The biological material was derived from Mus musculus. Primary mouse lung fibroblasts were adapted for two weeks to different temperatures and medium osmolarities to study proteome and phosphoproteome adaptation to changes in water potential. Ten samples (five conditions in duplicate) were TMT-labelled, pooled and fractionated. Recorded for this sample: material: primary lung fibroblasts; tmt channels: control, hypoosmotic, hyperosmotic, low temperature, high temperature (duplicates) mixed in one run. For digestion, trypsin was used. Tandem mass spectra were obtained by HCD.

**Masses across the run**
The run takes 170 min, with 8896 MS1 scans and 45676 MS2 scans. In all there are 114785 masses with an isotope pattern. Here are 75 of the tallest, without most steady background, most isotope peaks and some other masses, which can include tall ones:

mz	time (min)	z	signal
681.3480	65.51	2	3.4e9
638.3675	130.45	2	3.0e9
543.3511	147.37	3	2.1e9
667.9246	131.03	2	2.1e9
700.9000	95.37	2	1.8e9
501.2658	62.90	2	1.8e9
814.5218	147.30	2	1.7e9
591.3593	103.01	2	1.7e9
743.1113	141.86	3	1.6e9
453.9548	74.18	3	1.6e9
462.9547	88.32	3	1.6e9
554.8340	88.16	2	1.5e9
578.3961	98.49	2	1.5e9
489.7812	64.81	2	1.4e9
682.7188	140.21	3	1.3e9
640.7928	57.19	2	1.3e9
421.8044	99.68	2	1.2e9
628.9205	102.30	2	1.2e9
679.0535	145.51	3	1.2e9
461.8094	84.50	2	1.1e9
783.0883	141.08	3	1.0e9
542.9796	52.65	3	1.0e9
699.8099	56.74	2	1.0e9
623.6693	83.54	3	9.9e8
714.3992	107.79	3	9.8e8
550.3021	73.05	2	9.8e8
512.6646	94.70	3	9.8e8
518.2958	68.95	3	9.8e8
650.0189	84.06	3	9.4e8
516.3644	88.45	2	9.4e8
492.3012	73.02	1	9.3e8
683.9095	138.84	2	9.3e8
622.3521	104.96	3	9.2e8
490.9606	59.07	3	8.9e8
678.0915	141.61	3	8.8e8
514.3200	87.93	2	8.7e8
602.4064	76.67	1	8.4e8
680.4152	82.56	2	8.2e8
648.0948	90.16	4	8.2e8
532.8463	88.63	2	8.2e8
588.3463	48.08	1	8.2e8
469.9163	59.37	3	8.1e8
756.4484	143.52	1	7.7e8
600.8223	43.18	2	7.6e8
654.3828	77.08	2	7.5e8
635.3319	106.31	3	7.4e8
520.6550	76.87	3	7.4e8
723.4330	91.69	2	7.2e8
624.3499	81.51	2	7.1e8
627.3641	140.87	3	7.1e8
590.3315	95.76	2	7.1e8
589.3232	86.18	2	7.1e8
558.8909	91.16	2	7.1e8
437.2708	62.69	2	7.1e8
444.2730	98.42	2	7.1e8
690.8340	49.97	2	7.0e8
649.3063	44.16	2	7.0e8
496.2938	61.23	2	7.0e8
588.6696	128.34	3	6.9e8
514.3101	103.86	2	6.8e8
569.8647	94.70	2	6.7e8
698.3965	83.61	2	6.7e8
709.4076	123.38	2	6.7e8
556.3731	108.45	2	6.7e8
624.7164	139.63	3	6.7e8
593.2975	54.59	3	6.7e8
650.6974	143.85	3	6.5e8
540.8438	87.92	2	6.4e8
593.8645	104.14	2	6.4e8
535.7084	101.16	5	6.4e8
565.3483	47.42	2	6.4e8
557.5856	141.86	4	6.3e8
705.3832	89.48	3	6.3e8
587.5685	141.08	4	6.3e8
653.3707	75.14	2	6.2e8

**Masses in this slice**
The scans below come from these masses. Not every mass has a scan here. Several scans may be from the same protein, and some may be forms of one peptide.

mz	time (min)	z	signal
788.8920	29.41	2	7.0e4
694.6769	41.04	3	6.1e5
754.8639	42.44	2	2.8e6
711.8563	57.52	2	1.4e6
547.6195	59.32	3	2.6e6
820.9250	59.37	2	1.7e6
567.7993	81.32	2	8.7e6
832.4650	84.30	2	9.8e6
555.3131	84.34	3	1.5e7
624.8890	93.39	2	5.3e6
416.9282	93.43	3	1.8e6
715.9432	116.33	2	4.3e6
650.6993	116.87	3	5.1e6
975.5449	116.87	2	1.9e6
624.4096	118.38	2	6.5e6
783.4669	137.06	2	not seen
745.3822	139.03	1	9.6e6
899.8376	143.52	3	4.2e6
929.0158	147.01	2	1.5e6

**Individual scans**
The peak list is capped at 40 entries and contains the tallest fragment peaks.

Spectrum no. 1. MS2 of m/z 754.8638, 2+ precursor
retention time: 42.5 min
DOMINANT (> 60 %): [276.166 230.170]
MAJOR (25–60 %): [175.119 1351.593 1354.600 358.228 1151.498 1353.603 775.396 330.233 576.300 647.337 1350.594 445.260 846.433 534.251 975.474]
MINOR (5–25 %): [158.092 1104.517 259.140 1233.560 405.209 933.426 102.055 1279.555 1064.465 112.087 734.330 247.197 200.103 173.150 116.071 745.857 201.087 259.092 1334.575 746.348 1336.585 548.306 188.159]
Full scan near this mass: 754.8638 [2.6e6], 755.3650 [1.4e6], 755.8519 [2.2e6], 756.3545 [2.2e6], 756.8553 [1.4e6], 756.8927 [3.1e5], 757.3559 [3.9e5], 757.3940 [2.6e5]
Fragment ions: {"175.119": "y1 +R", "276.166": "y2 +T", "405.209": "y3 +E", "534.251": "y4 +E", "734.330": "y6 +AE", "933.426": "y8 +AQ", "1064.465": "y9 +M", "1151.498": "y10 +S", "358.228": "b1 +(+229.16)-Q", "445.260": "b2 +S", "576.300": "b3 +M", "647.337": "b4 +A", "775.396": "b5 +Q", "846.433": "b6 +A", "975.474": "b7 +E", "1104.517": "b8 +E", "1233.560": "b9 +E", "158.092": "y1-NH3", "259.140": "y2-NH3", "330.233": "a1", "548.306": "a3", "745.857": "p-H2O++", "746.348": "p-NH3++", "200.103": "int(AQ)", "201.087": "int(AE)", "259.092": "int(EE)", "102.055": "E immonium", "112.087": "R-NH3 immonium", "230.170": "cleaved tag"}
Top hit: (+229.16)-QSMAQAEEETR, probability 99%

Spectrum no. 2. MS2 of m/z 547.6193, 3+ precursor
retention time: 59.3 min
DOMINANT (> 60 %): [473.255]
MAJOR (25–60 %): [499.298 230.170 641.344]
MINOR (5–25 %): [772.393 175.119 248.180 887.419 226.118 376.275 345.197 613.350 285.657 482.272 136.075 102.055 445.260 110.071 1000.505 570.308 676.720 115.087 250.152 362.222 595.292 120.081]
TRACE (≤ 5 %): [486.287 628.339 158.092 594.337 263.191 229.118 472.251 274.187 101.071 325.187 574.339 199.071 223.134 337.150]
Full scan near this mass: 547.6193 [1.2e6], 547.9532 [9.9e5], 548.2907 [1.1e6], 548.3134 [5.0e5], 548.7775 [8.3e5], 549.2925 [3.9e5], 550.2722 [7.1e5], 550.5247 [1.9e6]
Fragment ions: {"175.119": "y1 +R", "274.187": "y2 +V", "499.298": "y4 +PQ", "250.152": "y4++", "628.339": "y5 +E", "772.393": "y7 +GS", "887.419": "y8 +D", "1000.505": "y9 +L", "345.197": "b1 +(+229.16)-D", "473.255": "b2 +Q", "570.308": "b3 +P", "641.344": "b4 +A", "158.092": "y1-NH3", "482.272": "y4-NH3", "445.260": "a2", "613.350": "a4", "226.118": "int(QP)", "229.118": "int(LD)", "325.187": "int(PQV)", "101.071": "Q immonium", "102.055": "E immonium", "230.170": "cleaved tag"}
Top hit: (+229.16)-DQPALDGSEPQVR, probability 99%

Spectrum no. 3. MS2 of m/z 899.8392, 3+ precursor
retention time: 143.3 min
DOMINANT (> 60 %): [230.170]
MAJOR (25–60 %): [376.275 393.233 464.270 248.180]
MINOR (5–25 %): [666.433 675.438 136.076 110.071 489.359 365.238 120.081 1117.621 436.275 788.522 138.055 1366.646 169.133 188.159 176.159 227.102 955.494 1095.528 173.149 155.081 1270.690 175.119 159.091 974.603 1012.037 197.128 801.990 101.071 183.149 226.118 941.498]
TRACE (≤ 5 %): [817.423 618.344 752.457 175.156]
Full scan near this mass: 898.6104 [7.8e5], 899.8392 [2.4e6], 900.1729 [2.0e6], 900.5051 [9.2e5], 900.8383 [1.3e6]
Fragment ions: {"376.275": "y1 +K(+229.16)", "489.359": "y2 +L", "675.438": "y3 +W", "788.522": "y4 +I", "974.603": "y5 +W", "666.433": "y6++ +K(+229.16)", "752.457": "y8++ +GD", "801.990": "y9++ +V", "1117.621": "y15++", "393.233": "b1 +(+229.16)-Y", "464.270": "b2 +A", "618.344": "b4 +PG", "1095.528": "b8", "1366.646": "b11 +VGD", "955.494": "b13++ +K(+229.16)W", "1012.037": "b14++ +I", "365.238": "a1", "436.275": "a2", "155.081": "int(PG)", "226.118": "int(APG)", "136.076": "Y immonium", "159.091": "W immonium", "230.170": "cleaved tag"}
Top hit: (+229.16)-YAPGYNAEVGDK(+229.16)WIWLK(+229.16), probability 99%

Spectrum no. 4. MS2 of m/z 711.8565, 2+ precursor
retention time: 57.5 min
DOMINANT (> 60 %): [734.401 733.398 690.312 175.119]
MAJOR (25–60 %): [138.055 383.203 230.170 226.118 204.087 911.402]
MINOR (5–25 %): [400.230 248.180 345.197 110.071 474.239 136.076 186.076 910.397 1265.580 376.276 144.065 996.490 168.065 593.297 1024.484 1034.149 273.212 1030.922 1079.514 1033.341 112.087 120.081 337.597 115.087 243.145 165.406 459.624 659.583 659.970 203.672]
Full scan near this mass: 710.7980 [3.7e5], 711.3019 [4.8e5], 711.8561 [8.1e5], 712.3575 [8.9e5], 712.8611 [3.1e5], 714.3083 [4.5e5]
Fragment ions: {"175.119": "y1 +R", "400.230": "y3 +PQ", "733.398": "y6 +YGI", "345.197": "b1 +(+229.16)-D", "474.239": "b2 +E", "690.312": "b4 +TN(+0.98)", "910.397": "b6 +YG", "383.203": "y3-NH3", "112.087": "R-NH3 immonium", "136.076": "Y immonium", "230.170": "cleaved tag"}
Top hit: (+229.16)-DETN(+0.98)YGIPQR, probability 99%

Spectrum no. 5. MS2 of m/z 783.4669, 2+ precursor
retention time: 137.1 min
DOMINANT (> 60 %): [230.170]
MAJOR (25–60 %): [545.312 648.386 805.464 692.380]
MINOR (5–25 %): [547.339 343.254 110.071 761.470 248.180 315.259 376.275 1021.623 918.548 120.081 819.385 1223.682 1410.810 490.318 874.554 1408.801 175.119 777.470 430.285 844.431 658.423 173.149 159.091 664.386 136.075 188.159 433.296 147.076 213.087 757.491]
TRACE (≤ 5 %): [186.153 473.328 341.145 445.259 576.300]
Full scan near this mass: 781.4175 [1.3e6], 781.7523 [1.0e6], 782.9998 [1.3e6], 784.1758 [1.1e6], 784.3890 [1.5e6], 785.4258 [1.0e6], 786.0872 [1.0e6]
Fragment ions: {"376.275": "y1 +K(+229.16)", "433.296": "y2 +G", "490.318": "y3 +G", "547.339": "y4 +G", "648.386": "y5 +T", "761.470": "y6 +I", "874.554": "y7 +L", "1021.623": "y8 +F", "1223.682": "y10 +SD", "343.254": "b1 +(+229.16)-L", "430.285": "b2 +S", "545.312": "b3 +D", "692.380": "b4 +F", "805.464": "b5 +L", "918.548": "b6 +I", "315.259": "a1", "664.386": "a4", "777.470": "a5", "120.081": "F immonium", "230.170": "cleaved tag"}
Top hit: (+229.16)-LSDFLITGGGK(+229.16), probability 99%

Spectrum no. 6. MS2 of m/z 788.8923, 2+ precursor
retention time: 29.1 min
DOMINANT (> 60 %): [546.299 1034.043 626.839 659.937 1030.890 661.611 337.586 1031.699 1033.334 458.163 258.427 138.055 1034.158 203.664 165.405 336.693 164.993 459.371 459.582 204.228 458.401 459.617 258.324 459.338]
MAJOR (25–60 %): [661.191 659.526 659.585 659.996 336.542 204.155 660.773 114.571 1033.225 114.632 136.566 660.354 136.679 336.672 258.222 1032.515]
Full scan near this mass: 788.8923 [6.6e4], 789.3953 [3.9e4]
Fragment ions: none made
Top hit: unknown

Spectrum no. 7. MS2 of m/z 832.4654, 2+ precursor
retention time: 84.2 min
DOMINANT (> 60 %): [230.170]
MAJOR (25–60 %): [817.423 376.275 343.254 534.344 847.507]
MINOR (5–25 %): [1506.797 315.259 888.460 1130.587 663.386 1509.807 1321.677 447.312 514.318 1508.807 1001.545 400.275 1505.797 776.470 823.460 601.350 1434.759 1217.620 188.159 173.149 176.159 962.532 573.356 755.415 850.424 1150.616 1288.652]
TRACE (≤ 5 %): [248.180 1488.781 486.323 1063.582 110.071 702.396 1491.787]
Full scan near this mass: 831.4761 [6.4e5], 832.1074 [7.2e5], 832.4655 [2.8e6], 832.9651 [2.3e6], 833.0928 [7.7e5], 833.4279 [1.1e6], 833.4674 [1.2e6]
Fragment ions: {"376.275": "y1 +K(+229.16)", "447.312": "y2 +A", "534.344": "y3 +S", "663.386": "y4 +E", "776.470": "y5 +L", "847.507": "y6 +A", "962.532": "y7 +D", "1063.582": "y8 +T", "1150.616": "y9 +S", "1321.677": "y11 +GN", "343.254": "b1 +(+229.16)-L", "400.275": "b2 +G", "514.318": "b3 +N", "601.350": "b4 +S", "702.396": "b5 +T", "817.423": "b6 +D", "888.460": "b7 +A", "1001.545": "b8 +L", "1130.587": "b9 +E", "1217.620": "b10 +S", "1288.652": "b11 +A", "315.259": "a1", "486.323": "a3", "573.356": "a4", "823.460": "p-H2O++", "230.170": "cleaved tag"}
Top hit: (+229.16)-LGNSTDALESAK(+229.16), probability 99%

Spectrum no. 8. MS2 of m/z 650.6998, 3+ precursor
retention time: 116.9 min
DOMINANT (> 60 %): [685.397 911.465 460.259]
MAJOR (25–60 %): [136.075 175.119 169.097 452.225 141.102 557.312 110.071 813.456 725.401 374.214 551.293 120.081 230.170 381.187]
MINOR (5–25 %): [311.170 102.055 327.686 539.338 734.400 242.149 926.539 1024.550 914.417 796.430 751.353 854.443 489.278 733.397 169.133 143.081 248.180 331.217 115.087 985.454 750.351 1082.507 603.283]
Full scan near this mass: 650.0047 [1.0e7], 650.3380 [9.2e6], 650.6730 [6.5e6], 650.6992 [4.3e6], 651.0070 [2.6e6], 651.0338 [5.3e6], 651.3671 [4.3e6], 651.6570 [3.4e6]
Fragment ions: {"175.119": "y1 +R", "489.278": "y4 +NLS", "685.397": "y6 +PV", "813.456": "y7 +Q", "926.539": "y8 +L", "331.217": "b1 +(+229.16)-T", "460.259": "b2 +E", "557.312": "b3 +P", "725.401": "b5 +PA", "854.443": "b6 +E", "911.465": "b7 +G", "1024.550": "b8 +L", "796.430": "y7-NH3", "141.102": "int(PA-CO)", "169.097": "int(PA)", "242.149": "int(LQ)", "311.170": "int(PVN)", "102.055": "E immonium", "230.170": "cleaved tag"}
Top hit: (+229.16)-TEPPAEGLLQPVNLSR, probability 99%

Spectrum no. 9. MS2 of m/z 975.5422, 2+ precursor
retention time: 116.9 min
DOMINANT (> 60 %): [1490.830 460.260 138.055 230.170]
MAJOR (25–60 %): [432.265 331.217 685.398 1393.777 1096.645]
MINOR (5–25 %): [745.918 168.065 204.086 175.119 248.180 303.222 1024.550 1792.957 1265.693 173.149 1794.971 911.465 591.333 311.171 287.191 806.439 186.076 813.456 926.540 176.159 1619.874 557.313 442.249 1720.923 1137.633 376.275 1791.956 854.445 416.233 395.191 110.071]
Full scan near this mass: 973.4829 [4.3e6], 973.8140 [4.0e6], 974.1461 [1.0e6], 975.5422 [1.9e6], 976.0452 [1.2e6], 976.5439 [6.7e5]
The same neutral mass as scan 8, at another charge and at about the same time. The peaks in common include that scan's b3, b6, b7, b8, y1, y6, y7 and y8.
Fragment ions: {"175.119": "y1 +R", "685.398": "y6", "813.456": "y7 +Q", "926.540": "y8 +L", "1096.645": "y10 +GL", "1393.777": "y13 +PAE", "1490.830": "y14 +P", "745.918": "y14++", "1619.874": "y15 +E", "331.217": "b1 +(+229.16)-T", "460.260": "b2 +E", "557.313": "b3 +P", "854.445": "b6 +PAE", "911.465": "b7 +G", "1024.550": "b8 +L", "1137.633": "b9 +L", "1265.693": "b10 +Q", "442.249": "b2-H2O", "303.222": "a1", "432.265": "a2", "311.171": "int(PVN)", "395.191": "int(EPPA)", "230.170": "cleaved tag"}
Top hit: (+229.16)-TEPPAEGLLQPVNLSR, probability 99%

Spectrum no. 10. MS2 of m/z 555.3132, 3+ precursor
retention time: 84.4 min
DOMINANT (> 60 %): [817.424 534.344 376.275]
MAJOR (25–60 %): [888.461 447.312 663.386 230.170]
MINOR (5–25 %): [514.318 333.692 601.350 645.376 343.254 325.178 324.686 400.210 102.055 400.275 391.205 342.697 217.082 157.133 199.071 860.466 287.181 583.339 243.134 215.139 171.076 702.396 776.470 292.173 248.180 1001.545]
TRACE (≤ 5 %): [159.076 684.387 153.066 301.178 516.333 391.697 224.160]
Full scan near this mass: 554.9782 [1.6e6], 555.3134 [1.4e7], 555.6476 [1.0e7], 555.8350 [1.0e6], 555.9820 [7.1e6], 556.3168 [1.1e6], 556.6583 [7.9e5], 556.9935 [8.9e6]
Same neutral mass as scan 7, at another charge and at about the same time. Shared peaks include scan 7's b6, b7, b8, y1, y2, y3, y4 and y5.
Fragment ions: {"376.275": "y1 +K(+229.16)", "447.312": "y2 +A", "224.160": "y2++", "534.344": "y3 +S", "663.386": "y4 +E", "776.470": "y5 +L", "343.254": "b1 +(+229.16)-L", "400.275": "b2 +G", "514.318": "b3 +N", "601.350": "b4 +S", "702.396": "b5 +T", "817.424": "b6 +D", "888.461": "b7 +A", "1001.545": "b8 +L", "516.333": "y3-H2O", "645.376": "y4-H2O", "583.339": "b4-H2O", "684.387": "b5-H2O", "860.466": "a7", "159.076": "int(SA)", "199.071": "int(TD-H2O)", "215.139": "int(LE-CO)", "217.082": "int(TD)", "243.134": "int(LE)", "102.055": "E immonium", "230.170": "cleaved tag"}
Top hit: (+229.16)-LGNSTDALESAK(+229.16), probability 99%

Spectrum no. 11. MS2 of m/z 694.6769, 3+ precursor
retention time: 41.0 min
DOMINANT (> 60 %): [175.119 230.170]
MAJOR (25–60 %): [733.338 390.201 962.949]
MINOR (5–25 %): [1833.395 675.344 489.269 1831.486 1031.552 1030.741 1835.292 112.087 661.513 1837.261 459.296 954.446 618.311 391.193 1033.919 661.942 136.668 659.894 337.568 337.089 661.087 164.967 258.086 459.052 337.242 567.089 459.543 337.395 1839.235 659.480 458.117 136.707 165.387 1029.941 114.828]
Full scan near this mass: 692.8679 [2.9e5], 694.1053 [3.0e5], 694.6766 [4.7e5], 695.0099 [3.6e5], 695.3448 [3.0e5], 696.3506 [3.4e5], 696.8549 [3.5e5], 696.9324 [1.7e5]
Fragment ions: {"175.119": "y1 +R", "391.193": "y3 +TD", "675.344": "y9++", "390.201": "b1 +(+229.16)-C(+57.02)", "489.269": "b2 +V", "618.311": "b3 +E", "733.338": "b4 +D", "112.087": "R-NH3 immonium", "230.170": "cleaved tag"}
Top hit: (+229.16)-C(+57.02)VEDNTEQK(+229.16)ETDR, probability 99%

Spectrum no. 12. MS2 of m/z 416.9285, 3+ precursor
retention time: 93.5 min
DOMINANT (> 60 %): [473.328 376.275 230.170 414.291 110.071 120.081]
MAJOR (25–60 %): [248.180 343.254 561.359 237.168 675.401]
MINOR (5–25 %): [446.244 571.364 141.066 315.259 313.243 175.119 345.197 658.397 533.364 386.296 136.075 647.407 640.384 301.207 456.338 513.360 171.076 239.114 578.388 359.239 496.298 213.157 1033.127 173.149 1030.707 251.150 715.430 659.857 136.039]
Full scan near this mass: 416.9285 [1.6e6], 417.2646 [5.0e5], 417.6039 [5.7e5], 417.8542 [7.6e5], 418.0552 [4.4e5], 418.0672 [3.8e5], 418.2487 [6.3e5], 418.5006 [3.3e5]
Fragment ions: {"376.275": "y1 +K(+229.16)", "473.328": "y2 +P", "237.168": "y2++", "343.254": "b1 +(+229.16)-L", "414.291": "b2 +A", "561.359": "b3 +F", "675.401": "b4 +N", "315.259": "a1", "386.296": "a2", "533.364": "a3", "647.407": "a4", "120.081": "F immonium", "230.170": "cleaved tag"}
Top hit: (+229.16)-LAFNTPK(+229.16), probability 98%

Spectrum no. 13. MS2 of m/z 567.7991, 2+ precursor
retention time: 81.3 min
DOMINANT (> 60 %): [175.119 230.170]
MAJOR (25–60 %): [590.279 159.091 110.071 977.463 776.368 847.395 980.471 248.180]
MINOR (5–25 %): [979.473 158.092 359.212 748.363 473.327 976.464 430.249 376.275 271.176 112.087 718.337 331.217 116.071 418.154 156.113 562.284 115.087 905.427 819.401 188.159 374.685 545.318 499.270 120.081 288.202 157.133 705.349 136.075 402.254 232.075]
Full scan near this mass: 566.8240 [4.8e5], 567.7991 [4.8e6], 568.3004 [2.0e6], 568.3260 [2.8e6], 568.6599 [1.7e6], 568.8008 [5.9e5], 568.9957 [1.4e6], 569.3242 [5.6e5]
Fragment ions: {"175.119": "y1 +R", "288.202": "y2 +L", "545.318": "y4 +WA", "705.349": "y5 +C(+57.02)", "359.212": "b1 +(+229.16)-E", "430.249": "b2 +A", "590.279": "b3 +C(+57.02)", "847.395": "b5 +WA", "158.092": "y1-NH3", "271.176": "y2-NH3", "331.217": "a1", "402.254": "a2", "562.284": "a3", "819.401": "a5", "232.075": "int(AC(+57.02))", "418.154": "int(AC(+57.02)W)", "112.087": "R-NH3 immonium", "159.091": "W immonium", "230.170": "cleaved tag"}
Top hit: (+229.16)-EAC(+57.02)WALR, probability 99%

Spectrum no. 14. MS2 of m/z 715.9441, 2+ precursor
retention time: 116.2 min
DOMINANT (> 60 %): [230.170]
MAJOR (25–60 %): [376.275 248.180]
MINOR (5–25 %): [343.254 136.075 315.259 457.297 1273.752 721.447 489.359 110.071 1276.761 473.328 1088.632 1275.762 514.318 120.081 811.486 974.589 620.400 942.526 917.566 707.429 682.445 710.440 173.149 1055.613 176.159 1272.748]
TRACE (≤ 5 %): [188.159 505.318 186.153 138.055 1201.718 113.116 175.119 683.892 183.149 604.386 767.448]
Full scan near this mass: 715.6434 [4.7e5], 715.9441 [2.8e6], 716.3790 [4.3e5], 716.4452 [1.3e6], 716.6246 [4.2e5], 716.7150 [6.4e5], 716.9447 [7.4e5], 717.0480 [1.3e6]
Fragment ions: {"376.275": "y1 +K(+229.16)", "489.359": "y2 +L", "620.400": "y3 +M", "721.447": "y4 +T", "917.566": "y6 +PV", "974.589": "y7 +G", "1088.632": "y8 +N", "343.254": "b1 +(+229.16)-L", "457.297": "b2 +N", "514.318": "b3 +G", "710.440": "b5 +PV", "811.486": "b6 +T", "942.526": "b7 +M", "1055.613": "b8 +L", "315.259": "a1", "682.445": "a5", "707.429": "p-NH3++", "230.170": "cleaved tag"}
Top hit: (+229.16)-LNGPVTMLK(+229.16), probability 99%

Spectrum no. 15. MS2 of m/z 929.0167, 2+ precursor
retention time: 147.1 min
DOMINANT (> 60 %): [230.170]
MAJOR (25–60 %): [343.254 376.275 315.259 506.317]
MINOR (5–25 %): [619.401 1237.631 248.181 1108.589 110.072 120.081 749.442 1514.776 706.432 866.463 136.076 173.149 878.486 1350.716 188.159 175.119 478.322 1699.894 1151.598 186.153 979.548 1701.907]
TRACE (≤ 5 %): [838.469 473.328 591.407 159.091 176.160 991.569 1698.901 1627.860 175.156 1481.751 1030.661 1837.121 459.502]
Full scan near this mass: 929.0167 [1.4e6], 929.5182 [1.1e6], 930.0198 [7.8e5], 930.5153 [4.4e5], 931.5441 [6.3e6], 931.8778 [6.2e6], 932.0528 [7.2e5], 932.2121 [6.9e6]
Fragment ions: {"376.275": "y1 +K(+229.16)", "749.442": "y4 +ELM", "878.486": "y5 +E", "991.569": "y6 +L", "1151.598": "y7 +C(+57.02)", "1514.776": "y10 +YLS", "343.254": "b1 +(+229.16)-I", "506.317": "b2 +Y", "619.401": "b3 +L", "706.432": "b4 +S", "866.463": "b5 +C(+57.02)", "979.548": "b6 +L", "1108.589": "b7 +E", "1237.631": "b8 +E", "1350.716": "b9 +L", "1481.751": "b10 +M", "315.259": "a1", "478.322": "a2", "591.407": "a3", "838.469": "a5", "136.076": "Y immonium", "230.170": "cleaved tag"}
Top hit: (+229.16)-IYLSC(+57.02)LEELMK(+229.16), probability 99%

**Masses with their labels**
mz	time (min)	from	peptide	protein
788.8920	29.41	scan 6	no label	-
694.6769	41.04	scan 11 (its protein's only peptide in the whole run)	(+229.16)-C(+57.02)VEDNTEQK(+229.16)ETDR	Pstk (rests on one peptide)
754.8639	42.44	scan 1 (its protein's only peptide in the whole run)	(+229.16)-QSMAQAEEETR	Ell (rests on one peptide)
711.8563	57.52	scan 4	(+229.16)-DETN(+0.98)YGIPQR	Rack1
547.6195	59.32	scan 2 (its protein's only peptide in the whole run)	(+229.16)-DQPALDGSEPQVR	Dph7 (rests on one peptide)
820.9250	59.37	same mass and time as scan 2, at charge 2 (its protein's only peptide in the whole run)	(+229.16)-DQPALDGSEPQVR	Dph7 (rests on one peptide)
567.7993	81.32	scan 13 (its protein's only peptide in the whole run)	(+229.16)-EAC(+57.02)WALR	Armc6 (rests on one peptide)
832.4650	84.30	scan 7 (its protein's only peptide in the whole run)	(+229.16)-LGNSTDALESAK(+229.16)	Pex11b (rests on one peptide)
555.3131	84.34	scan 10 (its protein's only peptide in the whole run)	(+229.16)-LGNSTDALESAK(+229.16)	Pex11b (rests on one peptide)
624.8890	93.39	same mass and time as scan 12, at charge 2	(+229.16)-LAFNTPK(+229.16)	Sipa1l1
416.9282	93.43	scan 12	(+229.16)-LAFNTPK(+229.16)	Sipa1l1
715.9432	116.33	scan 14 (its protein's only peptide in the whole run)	(+229.16)-LNGPVTMLK(+229.16)	Galnt1 (rests on one peptide)
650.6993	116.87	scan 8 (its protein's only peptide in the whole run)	(+229.16)-TEPPAEGLLQPVNLSR	Nol6 (rests on one peptide)
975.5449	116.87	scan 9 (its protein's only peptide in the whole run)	(+229.16)-TEPPAEGLLQPVNLSR	Nol6 (rests on one peptide)
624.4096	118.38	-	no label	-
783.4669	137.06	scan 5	(+229.16)-LSDFLITGGGK(+229.16)	Sipa1l1
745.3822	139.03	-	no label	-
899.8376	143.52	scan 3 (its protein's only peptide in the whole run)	(+229.16)-YAPGYNAEVGDK(+229.16)WIWLK(+229.16)	Ndufa10 (rests on one peptide)
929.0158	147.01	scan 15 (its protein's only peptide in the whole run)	(+229.16)-IYLSC(+57.02)LEELMK(+229.16)	Trip13 (rests on one peptide)

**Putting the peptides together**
- Scans 5 and 12: 2 peptides of Signal-induced proliferation-associated 1-like protein 1 (Sipa1l1, Q8C0T5). These scans cover residues 243-253 and 588-594 of its 1782 residues.